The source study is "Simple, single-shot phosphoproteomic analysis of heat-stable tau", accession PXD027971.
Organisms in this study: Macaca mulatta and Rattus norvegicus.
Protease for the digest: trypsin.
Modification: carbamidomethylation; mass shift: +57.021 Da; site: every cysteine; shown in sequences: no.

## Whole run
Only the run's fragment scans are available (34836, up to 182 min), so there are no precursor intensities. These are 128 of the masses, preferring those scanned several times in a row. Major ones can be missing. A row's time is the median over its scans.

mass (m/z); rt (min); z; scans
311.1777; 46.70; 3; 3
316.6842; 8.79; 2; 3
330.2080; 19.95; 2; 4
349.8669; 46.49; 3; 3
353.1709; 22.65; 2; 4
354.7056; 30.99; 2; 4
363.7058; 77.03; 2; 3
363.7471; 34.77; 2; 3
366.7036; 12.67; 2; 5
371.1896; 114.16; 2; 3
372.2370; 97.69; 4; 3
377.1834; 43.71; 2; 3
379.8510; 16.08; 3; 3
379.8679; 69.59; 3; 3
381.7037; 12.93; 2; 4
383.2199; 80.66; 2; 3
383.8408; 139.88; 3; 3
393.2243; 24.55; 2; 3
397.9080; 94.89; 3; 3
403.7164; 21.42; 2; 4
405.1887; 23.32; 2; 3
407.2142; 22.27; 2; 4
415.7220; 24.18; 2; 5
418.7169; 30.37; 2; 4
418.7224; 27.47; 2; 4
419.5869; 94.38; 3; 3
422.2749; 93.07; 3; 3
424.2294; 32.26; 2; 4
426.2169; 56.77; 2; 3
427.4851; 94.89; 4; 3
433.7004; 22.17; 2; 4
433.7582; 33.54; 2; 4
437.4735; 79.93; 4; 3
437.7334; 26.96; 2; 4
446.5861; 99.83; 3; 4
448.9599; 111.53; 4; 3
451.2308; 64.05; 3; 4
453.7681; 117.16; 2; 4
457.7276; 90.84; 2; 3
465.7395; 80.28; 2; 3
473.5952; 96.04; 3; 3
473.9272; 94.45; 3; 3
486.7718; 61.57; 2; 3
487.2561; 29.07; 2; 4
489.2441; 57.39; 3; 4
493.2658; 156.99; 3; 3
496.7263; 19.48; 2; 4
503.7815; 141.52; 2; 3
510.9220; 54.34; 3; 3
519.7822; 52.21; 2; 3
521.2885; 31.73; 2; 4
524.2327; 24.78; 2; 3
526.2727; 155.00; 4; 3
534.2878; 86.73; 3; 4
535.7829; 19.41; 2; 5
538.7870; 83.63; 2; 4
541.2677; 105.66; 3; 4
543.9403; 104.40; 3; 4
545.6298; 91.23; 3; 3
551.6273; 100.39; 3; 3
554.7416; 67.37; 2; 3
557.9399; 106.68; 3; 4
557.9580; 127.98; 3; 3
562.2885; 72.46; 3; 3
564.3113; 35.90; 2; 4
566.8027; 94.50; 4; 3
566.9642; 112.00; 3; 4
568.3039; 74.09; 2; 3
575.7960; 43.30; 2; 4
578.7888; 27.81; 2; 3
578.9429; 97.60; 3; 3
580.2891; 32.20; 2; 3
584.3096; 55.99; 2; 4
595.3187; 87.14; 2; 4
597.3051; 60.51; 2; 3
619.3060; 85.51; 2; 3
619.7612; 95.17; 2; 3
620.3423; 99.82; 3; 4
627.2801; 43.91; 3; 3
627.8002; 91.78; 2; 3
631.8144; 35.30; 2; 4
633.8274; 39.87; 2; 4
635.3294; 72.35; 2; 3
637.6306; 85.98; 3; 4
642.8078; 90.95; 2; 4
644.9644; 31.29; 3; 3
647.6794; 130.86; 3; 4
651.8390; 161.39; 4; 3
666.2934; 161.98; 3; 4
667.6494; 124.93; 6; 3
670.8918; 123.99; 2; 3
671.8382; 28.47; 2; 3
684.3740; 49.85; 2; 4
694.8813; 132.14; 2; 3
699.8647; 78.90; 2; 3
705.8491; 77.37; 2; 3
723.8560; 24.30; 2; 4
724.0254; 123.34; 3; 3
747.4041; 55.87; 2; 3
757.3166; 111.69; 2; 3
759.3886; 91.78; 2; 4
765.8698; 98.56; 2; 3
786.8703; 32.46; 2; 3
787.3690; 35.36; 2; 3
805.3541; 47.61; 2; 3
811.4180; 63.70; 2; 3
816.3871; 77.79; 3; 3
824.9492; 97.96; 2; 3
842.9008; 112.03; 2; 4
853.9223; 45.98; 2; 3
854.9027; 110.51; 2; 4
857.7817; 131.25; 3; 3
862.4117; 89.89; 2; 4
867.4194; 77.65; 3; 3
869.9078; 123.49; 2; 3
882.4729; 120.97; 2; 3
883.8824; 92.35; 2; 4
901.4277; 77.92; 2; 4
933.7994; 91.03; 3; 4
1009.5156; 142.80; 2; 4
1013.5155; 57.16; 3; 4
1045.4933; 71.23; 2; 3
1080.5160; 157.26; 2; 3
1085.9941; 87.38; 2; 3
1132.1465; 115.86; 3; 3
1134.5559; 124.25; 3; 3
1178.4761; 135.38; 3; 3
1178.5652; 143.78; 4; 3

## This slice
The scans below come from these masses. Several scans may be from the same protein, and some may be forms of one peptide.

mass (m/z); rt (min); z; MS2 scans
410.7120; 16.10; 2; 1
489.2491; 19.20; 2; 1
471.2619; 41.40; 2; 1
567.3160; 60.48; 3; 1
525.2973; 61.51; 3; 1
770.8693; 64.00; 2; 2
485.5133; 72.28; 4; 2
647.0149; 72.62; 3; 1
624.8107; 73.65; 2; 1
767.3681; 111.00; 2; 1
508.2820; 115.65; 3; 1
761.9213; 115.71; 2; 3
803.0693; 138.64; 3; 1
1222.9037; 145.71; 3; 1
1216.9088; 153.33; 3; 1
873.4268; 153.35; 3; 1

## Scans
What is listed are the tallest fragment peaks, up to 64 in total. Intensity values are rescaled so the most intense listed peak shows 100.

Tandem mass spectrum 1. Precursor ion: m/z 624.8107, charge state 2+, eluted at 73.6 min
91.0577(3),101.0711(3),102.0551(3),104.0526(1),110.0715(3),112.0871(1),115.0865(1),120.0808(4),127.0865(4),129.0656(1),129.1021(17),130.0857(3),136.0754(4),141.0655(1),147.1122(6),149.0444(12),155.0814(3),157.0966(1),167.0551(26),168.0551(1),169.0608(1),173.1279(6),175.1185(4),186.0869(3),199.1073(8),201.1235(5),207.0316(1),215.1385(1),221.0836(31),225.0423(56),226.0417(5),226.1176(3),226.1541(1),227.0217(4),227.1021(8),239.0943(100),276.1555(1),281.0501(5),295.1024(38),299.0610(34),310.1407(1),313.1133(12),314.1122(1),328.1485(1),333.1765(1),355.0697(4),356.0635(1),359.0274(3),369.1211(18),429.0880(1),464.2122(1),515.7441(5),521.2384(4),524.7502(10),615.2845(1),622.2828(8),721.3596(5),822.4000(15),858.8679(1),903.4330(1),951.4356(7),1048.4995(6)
Top candidate: ISPETVTGMGEK [very strong, 99%]
Ions assigned:
mz,ion
129.1021,y1-H2O
822.4000,y8
524.7502,y10++
622.2828,y6
951.4356,y9
173.1279,a2
1048.4995,y10
147.1122,y1
515.7441,y10-H2O++
721.3596,y7
201.1235,b2
521.2384,y5
130.0857,y1-NH3
102.0551,imm E
333.1765,y3
104.0526,imm M
464.2122,y4
276.1555,y2

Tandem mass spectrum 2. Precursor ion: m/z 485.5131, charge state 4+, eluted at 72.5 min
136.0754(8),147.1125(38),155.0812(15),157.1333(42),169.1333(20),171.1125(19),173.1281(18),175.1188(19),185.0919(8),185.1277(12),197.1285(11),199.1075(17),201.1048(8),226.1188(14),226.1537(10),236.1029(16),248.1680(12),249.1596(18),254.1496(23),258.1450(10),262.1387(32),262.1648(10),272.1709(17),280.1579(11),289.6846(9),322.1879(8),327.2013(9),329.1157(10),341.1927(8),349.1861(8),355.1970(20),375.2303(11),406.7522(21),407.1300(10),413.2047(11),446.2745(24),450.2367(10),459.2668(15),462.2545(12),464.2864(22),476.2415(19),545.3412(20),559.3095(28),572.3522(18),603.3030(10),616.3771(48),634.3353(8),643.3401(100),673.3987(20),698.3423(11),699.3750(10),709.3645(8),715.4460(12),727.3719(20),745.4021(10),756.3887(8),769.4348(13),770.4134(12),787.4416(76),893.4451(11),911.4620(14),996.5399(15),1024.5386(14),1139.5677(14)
Top candidate: VKPTPMPSRPSTTPSIDK [strong, 90%]
Ions assigned:
mz,ion
643.3401,y12++
147.1125,y1
262.1387,y2
559.3095,y5
462.2545,y4
413.2047,internal PSID
280.1579,y5++
262.1648,b5++
327.2013,internal KPT
341.1927,internal PSR
634.3353,y12-H2O++

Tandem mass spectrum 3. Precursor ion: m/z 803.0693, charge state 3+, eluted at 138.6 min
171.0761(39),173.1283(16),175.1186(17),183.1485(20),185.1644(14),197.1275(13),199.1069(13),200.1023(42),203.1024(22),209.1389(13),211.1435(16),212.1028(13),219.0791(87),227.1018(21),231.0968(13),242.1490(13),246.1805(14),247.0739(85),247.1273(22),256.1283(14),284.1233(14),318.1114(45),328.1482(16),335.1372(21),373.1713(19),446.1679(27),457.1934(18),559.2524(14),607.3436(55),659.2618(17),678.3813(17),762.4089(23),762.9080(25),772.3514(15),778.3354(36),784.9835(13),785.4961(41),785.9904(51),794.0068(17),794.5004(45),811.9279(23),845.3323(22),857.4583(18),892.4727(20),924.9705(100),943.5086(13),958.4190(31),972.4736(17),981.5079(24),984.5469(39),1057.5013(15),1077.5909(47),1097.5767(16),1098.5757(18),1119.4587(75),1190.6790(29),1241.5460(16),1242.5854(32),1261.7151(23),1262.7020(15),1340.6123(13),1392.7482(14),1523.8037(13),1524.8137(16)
Top candidate: DMAQLPETEMALGKDVAPYTVK [very strong, 99%]
Ions assigned:
mz,ion
924.9705,y17++
219.0791,a2
247.0739,b2
607.3436,y5
1077.5909,y10
318.1114,b3
1190.6790,y11
446.1679,b4
981.5079,y18++
811.9279,y15++
1261.7151,y12
892.4727,y8
457.1934,internal PETE
678.3813,y6
328.1482,internal PET
1392.7482,y13
246.1805,y2
559.2524,b5
242.1490,internal ALG

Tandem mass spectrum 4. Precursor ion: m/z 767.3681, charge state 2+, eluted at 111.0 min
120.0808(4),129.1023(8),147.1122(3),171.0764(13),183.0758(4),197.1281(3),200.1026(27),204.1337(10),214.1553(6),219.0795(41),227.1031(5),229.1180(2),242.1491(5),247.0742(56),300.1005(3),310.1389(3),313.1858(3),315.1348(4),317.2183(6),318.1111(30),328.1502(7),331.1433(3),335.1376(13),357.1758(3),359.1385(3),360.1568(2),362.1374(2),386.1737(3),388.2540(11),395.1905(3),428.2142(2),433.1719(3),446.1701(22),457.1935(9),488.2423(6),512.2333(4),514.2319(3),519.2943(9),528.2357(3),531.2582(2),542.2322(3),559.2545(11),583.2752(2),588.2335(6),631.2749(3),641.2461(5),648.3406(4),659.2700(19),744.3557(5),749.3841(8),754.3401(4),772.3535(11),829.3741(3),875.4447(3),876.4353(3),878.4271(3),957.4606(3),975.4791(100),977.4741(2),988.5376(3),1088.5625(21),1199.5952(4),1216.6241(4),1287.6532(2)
Relative to scan 3, this peptide measures about 873.46 Da lighter. Shared peaks include scan 3's b2, b3, b4 and b5. Shifted by that mass, divided by the ion's charge: that scan's y11 to 317.2183 (y3 here), y12 to 388.2540 (y4 here), y13 to 519.2943 (y5 here), y17++ to 488.2423 (y9++ here).
Top candidate: DMAQLPETEMALGK [very strong, 99%]
Ions assigned:
mz,ion
975.4791,y9
247.0742,b2
219.0795,a2
318.1111,b3
200.1026,internal AQ
446.1701,b4
1088.5625,y10
659.2700,internal PETEMA
388.2540,y4
559.2545,b5
204.1337,y2
519.2943,y5
457.1935,internal PETE
749.3841,y7
129.1023,y1-H2O
328.1502,internal PET
317.2183,y3
214.1553,internal QL-CO
588.2335,internal PETEM
488.2423,y9++
227.1031,internal PE
242.1491,internal QL
1199.5952,y11-NH3
648.3406,y6
1216.6241,y11
957.4606,y9-H2O
331.1433,internal MAQ
878.4271,y8
313.1858,internal AQL
433.1719,internal TEMA
542.2322,b5-NH3
310.1389,internal PET-H2O
300.1005,b3-H2O
147.1122,y1
1287.6532,y12
531.2582,a5
362.1374,internal TEM

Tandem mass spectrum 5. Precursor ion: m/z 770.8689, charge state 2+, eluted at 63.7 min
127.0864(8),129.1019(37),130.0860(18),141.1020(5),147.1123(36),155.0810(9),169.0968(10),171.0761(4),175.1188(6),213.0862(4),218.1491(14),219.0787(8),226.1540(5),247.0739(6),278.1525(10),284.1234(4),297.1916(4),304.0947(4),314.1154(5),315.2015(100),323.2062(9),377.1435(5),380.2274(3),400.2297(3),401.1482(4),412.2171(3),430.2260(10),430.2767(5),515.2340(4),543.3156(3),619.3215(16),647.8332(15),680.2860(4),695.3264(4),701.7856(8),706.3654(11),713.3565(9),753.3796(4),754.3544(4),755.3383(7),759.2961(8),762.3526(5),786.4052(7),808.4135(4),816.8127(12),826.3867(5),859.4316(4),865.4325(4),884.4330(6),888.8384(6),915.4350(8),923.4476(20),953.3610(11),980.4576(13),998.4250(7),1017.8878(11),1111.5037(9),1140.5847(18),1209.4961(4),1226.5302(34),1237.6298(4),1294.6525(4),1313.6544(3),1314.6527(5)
Top candidate: DMGPPKENEIDPAK [very strong, 99%]
Ions assigned:
mz,ion
315.2015,y3
129.1019,y1-H2O
147.1123,y1
1226.5302,b11
1140.5847,y10
130.0860,y1-NH3
619.3215,y11++
647.8332,y12++
218.1491,y2
430.2260,y4
169.0968,internal PA
713.3565,y13++
155.0810,internal GP
323.2062,internal PPK
1111.5037,b10
127.0864,internal GP-CO
219.0787,a2
915.4350,y8
998.4250,b9
786.4052,y7
755.3383,b7
247.0739,b2
141.1020,internal PA-CO
762.3526,parent-NH3++
226.1540,internal PK
1209.4961,b11-NH3
297.1916,y3-H2O
401.1482,b4
304.0947,b3
1294.6525,y12
284.1234,internal DPA
1237.6298,y11
213.0862,internal DP
412.2171,y4-H2O
380.2274,internal GPPK
543.3156,y5

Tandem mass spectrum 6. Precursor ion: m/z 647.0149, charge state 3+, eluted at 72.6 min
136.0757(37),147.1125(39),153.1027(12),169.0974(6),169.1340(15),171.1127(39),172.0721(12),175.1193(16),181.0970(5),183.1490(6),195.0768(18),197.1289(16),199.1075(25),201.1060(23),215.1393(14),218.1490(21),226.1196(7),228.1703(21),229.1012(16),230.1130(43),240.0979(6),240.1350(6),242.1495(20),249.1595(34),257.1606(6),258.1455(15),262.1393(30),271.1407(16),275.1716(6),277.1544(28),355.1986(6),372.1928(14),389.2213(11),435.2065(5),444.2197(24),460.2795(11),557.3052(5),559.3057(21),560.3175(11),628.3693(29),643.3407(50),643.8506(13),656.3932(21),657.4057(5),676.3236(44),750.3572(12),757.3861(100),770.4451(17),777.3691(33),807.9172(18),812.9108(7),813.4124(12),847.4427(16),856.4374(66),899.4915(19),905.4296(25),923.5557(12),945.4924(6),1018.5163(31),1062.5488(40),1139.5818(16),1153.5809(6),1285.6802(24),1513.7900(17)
The same neutral mass as scan 2, at another charge and at about the same time. Recurring here: that scan's y1, y2, y5 and y12++.
Top candidate: VKPTPMPSRPSTTPSIDK [strong, 90%]
Ions assigned:
mz,ion
757.3861,y14++
856.4374,y16++
643.3407,y12++
147.1125,y1
262.1393,y2
1285.6802,y12
559.3057,y5
228.1703,b2
807.9172,y15++
945.4924,y9
Probably mixed in: LYLQTPTSSER (2+), giving y1 175.1193, b2 277.1544, y6 676.3236, y7 777.3691, y8 905.4296, y9 1018.5163

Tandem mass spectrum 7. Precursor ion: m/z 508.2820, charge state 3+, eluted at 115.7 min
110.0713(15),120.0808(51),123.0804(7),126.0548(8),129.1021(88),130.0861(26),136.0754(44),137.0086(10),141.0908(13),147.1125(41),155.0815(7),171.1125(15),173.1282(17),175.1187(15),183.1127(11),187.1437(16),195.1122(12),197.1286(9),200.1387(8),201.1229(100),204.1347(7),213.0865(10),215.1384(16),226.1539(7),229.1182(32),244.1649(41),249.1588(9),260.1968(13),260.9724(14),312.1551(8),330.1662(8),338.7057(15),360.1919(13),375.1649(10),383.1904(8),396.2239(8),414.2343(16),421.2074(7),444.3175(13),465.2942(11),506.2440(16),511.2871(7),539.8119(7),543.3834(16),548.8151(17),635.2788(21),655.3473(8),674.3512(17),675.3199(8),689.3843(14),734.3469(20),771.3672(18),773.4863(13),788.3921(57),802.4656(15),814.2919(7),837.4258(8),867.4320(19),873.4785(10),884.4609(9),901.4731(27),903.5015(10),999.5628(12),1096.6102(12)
Top candidate: DLTPPPETEVALIK [very strong, 99%]
Ions assigned:
mz,ion
201.1229,a2
129.1021,y1-H2O
147.1125,y1
229.1182,b2
130.0861,y1-NH3
548.8151,y10++
187.1437,y3++
543.3834,y5
444.3175,y4
260.1968,y2
999.5628,y9
1096.6102,y10
312.1551,b3-H2O
330.1662,b3
421.2074,internal PPPE
539.8119,y10-H2O++

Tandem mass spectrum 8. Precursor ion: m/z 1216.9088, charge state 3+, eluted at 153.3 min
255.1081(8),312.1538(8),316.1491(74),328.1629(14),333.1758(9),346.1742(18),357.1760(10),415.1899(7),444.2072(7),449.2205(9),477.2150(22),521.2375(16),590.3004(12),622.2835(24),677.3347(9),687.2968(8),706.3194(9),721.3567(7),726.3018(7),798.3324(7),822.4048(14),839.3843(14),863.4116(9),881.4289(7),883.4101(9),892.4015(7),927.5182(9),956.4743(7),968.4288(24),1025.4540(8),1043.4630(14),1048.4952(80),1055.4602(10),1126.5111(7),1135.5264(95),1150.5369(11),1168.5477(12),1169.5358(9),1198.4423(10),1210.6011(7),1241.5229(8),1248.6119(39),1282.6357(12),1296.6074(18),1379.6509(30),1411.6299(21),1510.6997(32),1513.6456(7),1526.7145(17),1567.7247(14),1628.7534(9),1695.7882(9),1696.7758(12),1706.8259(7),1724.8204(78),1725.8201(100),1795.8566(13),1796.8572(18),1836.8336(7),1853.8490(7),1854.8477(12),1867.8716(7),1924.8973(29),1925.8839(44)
Relative to scan 1, this peptide measures about 2400.10 Da heavier. Shared peaks include that scan's y3, y5, y6, y7, y8 and y10.
Top candidate: GISEDSHLESLQDVGQSAAPTFMISPETVTGMGEK [very strong, 99%]
Ions assigned:
mz,ion
1725.8201,y16 13C
1135.5264,y11
1048.4952,y10
1724.8204,y16
316.1491,y3-NH3
1248.6119,y12
1510.6997,b14
1379.6509,y13
1924.8973,b19
622.2835,y6
968.4288,b9
477.2150,internal PTFM
1411.6299,b13
1796.8572,y17 13C
1296.6074,b12
346.1742,internal PTF
1526.7145,y14
521.2375,y5
1567.7247,b15
839.3843,b8
328.1629,internal PTF-H2O
822.4048,y8
1795.8566,y17
1168.5477,b11
1854.8477,b18 13C
590.3004,internal PTFMI
1150.5369,b11-H2O
357.1760,internal LQD
1055.4602,b10
706.3194,b13++
333.1758,y3
1695.7882,b16
677.3347,internal PTFMIS
1853.8490,b18
721.3567,y7
444.2072,internal SLQD
1836.8336,b18-NH3
726.3018,b7

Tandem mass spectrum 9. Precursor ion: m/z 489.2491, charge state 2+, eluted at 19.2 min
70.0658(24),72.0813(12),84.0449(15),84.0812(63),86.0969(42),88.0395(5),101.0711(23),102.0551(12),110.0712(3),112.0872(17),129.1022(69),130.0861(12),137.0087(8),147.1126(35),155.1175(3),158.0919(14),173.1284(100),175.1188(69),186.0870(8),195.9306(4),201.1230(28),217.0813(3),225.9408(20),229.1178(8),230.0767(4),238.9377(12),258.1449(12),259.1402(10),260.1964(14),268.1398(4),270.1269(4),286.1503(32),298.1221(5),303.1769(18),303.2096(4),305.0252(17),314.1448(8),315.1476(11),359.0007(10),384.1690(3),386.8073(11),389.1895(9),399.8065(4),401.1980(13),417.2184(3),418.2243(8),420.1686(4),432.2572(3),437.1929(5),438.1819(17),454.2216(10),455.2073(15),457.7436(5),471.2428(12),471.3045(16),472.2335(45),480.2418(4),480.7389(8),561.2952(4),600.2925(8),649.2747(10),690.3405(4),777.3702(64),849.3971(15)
Top candidate: TVSEEERK [very strong, 99%]
Ions assigned:
mz,ion
173.1284,a2
129.1022,y1-H2O
777.3702,y6
84.0812,imm K-NH3
147.1126,y1
201.1230,b2
112.0872,imm R-NH3
84.0449,imm E-H2O
102.0551,imm E
130.0861,y1-NH3
72.0813,imm V
389.1895,y6++
480.7389,parent-NH3++
561.2952,y4
480.2418,parent-H2O++
690.3405,y5
303.2096,y2
432.2572,y3

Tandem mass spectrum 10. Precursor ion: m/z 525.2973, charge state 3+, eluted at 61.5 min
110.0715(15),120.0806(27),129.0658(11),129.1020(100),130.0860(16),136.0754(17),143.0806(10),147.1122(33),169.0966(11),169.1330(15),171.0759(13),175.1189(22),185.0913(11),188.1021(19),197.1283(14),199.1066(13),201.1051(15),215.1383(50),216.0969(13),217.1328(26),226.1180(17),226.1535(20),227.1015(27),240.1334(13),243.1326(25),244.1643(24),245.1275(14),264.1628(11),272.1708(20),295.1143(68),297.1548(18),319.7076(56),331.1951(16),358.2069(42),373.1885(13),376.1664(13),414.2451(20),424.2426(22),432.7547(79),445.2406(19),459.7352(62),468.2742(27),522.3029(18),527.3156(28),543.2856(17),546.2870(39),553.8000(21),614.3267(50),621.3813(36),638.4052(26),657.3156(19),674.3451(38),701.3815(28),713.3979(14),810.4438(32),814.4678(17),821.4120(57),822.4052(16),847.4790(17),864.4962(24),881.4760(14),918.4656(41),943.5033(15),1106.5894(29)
Top candidate: LEPKPQAPVAEAAPR [very strong, 99%]
Ions assigned:
mz,ion
215.1383,a2
614.3267,y6
810.4438,y8
1106.5894,y11
468.2742,b4
243.1326,b2
175.1189,y1
553.8000,y11++
414.2451,y4
272.1708,y2
522.3029,internal PKPQA
297.1548,internal PQA
543.2856,y5
881.4760,y9
713.3979,y7
240.1334,internal AAP
Probably mixed in: MPFQTSPGGK (2+), giving y1 147.1122, y4 358.2069, b3 376.1664, y5 445.2406, y6 546.2870, y7 674.3451, y8 821.4120, y9 918.4656

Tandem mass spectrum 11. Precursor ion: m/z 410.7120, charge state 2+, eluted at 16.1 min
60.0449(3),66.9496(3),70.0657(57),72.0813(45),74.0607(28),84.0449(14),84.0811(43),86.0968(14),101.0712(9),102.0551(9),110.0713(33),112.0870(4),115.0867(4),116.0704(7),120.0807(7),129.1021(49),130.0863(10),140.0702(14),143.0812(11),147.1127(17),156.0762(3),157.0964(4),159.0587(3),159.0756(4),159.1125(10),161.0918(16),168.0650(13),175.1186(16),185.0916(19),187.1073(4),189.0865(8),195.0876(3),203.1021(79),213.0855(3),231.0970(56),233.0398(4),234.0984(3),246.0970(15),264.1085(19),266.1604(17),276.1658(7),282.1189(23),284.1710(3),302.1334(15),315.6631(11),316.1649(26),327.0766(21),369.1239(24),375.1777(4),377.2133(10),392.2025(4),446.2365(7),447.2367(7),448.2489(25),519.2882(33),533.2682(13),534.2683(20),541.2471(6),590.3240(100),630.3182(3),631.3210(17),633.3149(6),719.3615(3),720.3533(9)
Top candidate: TEAAATTR [very strong, 99%]
Ions assigned:
mz,ion
590.3240,y6
203.1021,a2
231.0970,b2
519.2882,y5
74.0607,a1
448.2489,y4
175.1186,y1
302.1334,b3
84.0449,imm E-H2O
377.2133,y3
102.0551,imm E
276.1658,y2
112.0870,imm R-NH3
213.0855,b2-H2O
719.3615,y7

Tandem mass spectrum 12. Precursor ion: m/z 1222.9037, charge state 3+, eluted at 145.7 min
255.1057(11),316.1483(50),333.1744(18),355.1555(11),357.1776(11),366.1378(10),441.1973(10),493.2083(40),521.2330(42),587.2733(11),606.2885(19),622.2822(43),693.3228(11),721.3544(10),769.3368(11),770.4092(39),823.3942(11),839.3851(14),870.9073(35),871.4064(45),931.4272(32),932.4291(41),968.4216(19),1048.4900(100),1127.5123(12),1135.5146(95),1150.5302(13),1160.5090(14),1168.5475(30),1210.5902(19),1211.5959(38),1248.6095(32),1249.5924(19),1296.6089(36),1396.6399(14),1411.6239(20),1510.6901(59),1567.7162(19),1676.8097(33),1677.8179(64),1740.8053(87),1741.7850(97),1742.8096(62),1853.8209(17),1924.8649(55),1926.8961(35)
Top candidate: GISEDSHLESLQDVGQSAAPTFM(ox)ISPETVTGMGEK at M+2 [moderate, 70%]; alternatively GISEDSHLESLQDVGQSAAP(ox)TFMISPETVTGMGEK at M+2 [very weak, 20%]
Positional isomers that this scan does not fully resolve.
Ions assigned for the leading candidate:
mz,ion
1048.4900,y10
1135.5146,y11
1740.8053,y16
1677.8179,y16-CH4SO 13C
1510.6901,b14
1924.8649,b19
316.1483,y3-NH3
871.4064,y16++ 13C
622.2822,y6
521.2330,y5
493.2083,internal PTFM(ox)
1296.6089,b12
870.9073,y16++
1676.8097,y16-CH4SO
1248.6095,y12
1168.5475,b11
1411.6239,b13
1567.7162,b15
606.2885,internal PTFM(ox)I
968.4216,b9
333.1744,y3
1853.8209,b18
839.3851,b8
1150.5302,b11-H2O
1127.5123,y22++
693.3228,internal PTFM(ox)IS
721.3544,y7

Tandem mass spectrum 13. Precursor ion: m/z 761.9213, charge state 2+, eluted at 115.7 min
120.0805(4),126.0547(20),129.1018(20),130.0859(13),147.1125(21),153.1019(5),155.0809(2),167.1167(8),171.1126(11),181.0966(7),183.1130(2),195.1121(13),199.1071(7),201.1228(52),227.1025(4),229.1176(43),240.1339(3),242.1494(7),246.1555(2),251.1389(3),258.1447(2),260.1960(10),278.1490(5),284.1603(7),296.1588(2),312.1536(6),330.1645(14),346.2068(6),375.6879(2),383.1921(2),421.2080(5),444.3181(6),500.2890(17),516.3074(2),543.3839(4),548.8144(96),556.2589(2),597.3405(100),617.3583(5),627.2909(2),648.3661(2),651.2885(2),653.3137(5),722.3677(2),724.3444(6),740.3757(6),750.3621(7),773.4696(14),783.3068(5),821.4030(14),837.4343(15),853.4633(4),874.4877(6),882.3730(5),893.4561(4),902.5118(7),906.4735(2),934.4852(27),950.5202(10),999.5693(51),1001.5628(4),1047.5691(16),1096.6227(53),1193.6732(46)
Same neutral mass as scan 7, at another charge and at about the same time. Shared peaks include scan 7's b3, y1, y2, y4, y5, y9, y10 and y10++.
Top candidate: DLTPPPETEVALIK [very strong, 99%]
Ions assigned:
mz,ion
597.3405,y11++
548.8144,y10++
1096.6227,y10
201.1228,a2
999.5693,y9
1193.6732,y11
229.1176,b2
147.1125,y1
129.1018,y1-H2O
500.2890,y9++
330.1645,b3
773.4696,y7
195.1121,internal PP
130.0859,y1-NH3
171.1126,internal VA
260.1960,y2
167.1167,internal PP-CO
181.0966,internal TP-H2O
750.3621,b7
199.1071,internal TP
902.5118,y8
444.3181,y4
312.1536,b3-H2O
278.1490,internal TPP-H2O
421.2080,internal PPPE
653.3137,internal PPETEV
227.1025,internal PE
543.3839,y5
296.1588,internal TPP
556.2589,internal PETEV
722.3677,a7

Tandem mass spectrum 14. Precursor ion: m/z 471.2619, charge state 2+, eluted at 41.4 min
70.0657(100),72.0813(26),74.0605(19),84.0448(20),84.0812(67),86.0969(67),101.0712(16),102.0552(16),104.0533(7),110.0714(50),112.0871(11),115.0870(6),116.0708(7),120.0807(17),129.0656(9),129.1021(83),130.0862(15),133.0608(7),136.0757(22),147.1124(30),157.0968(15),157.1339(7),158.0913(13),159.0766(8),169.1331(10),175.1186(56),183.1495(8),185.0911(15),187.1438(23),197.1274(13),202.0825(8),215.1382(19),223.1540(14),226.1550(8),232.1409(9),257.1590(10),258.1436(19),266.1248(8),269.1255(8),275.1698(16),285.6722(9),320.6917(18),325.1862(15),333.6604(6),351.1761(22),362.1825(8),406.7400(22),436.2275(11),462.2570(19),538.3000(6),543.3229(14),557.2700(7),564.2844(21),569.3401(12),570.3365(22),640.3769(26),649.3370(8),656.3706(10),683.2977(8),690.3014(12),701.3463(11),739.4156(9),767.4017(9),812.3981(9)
Top candidate: ERSPSPLR [very strong, 99%]
Ions assigned:
mz,ion
70.0657,imm P
86.0969,imm L/I
175.1186,y1
406.7400,y7++
84.0448,imm E-H2O
462.2570,parent-H2O++
102.0552,a1
158.0913,y1-NH3
569.3401,y5
112.0871,imm R-NH3
656.3706,y6
767.4017,b7
269.1255,b2-NH3
557.2700,b5

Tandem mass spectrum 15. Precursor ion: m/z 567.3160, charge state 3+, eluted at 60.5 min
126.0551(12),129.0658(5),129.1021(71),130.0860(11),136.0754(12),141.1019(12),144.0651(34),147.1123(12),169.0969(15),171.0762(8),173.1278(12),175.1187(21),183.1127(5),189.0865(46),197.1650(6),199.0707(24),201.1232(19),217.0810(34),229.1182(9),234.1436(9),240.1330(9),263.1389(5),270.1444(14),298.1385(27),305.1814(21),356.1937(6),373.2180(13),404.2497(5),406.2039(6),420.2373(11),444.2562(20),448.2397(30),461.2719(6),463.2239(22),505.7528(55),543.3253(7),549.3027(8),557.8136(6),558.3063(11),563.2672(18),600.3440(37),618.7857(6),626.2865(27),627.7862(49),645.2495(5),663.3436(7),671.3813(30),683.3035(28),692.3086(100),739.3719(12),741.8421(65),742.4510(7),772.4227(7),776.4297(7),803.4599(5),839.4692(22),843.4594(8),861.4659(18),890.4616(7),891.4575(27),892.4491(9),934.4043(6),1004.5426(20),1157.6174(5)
Top candidate: KTTTLSGTAPAAGVAPTR [strong, 90%]
Ions assigned:
mz,ion
600.3440,y6
671.3813,y7
839.4692,y9
175.1187,y1
444.2562,y4
861.4659,b9
373.2180,y3
420.2373,y9++
843.4594,b9-H2O
772.4227,b8-H2O
543.3253,y5
356.1937,y3-NH3
1157.6174,b13
Probably mixed in: DTVEEDDRIYGGSSR (3+), giving b2 217.0810, y4 406.2039, y5 463.2239, y6 626.2865, y7 739.3719

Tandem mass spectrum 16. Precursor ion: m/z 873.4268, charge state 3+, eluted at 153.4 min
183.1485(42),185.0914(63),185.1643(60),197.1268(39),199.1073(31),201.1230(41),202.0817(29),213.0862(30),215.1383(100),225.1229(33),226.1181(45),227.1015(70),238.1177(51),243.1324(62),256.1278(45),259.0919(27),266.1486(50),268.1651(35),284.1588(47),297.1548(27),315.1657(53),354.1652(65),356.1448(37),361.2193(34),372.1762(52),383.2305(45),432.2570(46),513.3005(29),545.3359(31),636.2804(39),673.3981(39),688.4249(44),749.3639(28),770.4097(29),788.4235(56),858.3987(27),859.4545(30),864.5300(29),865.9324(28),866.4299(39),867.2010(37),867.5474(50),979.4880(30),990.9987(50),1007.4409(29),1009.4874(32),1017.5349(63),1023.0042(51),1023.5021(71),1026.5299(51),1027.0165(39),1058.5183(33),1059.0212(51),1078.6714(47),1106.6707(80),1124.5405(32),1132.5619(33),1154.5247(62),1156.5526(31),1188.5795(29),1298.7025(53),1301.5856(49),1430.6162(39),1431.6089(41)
Top candidate: EIEMASEEERPPAQALEIM(ox)MGLK [weak, 50%]; alternatively EIEMASEEERPPAQALEIMM(ox)GLK [weak, 40%]
Positional isomers that this scan does not fully resolve.
Ions assigned for the leading candidate:
mz,ion
215.1383,a2
1023.5021,y18++ 13C
354.1652,b3-H2O
243.1324,b2
372.1762,b3
1023.0042,y18++
1026.5299,y19-CH4SO++
1059.0212,y19++ 13C
990.9987,y18-CH4SO++
1301.5856,b11
1058.5183,y19++
1132.5619,y10-NH3
225.1229,b2-H2O
979.4880,y17++
1188.5795,y21++

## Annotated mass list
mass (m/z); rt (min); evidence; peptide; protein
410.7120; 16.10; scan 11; TEAAATTR; MAP4
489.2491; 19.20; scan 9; TVSEEERK; MYLK
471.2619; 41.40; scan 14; ERSPSPLR; CARHSP1
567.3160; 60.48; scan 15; KTTTLSGTAPAAGVAPTR; MAP4
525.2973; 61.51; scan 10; LEPKPQAPVAEAAPR; SEPTIN9
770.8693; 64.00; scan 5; DMGPPKENEIDPAK; MAP4
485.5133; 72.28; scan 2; VKPTPMPSRPSTTPSIDK; MAP4
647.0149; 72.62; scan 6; VKPTPMPSRPSTTPSIDK; MAP4
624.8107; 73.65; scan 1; ISPETVTGMGEK; MAP4
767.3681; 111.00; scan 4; DMAQLPETEMALGK; MAP4
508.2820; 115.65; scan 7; DLTPPPETEVALIK; MAP4
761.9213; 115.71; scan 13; DLTPPPETEVALIK; MAP4
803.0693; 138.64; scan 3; DMAQLPETEMALGKDVAPYTVK; MAP4
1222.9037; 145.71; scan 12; GISEDSHLESLQDVGQSAAPTFM(ox)ISPETVTGMGEK at M+2 (site uncertain); MAP4
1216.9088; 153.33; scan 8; GISEDSHLESLQDVGQSAAPTFMISPETVTGMGEK; MAP4
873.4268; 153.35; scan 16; EIEMASEEERPPAQALEIM(ox)MGLK (site uncertain); MAP4

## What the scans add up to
- Scans 1, 2, 3, 4, 5, 6, 7, 8, 11, 12, 13, 15 and 16: 10 peptides of Microtubule-associated protein (MAP4, F7BEU8). These scans cover residues 233-255, 378-391, 460-481, 502-515, 583-617, 1999-2034 and 2088-2095 of its 2279 residues.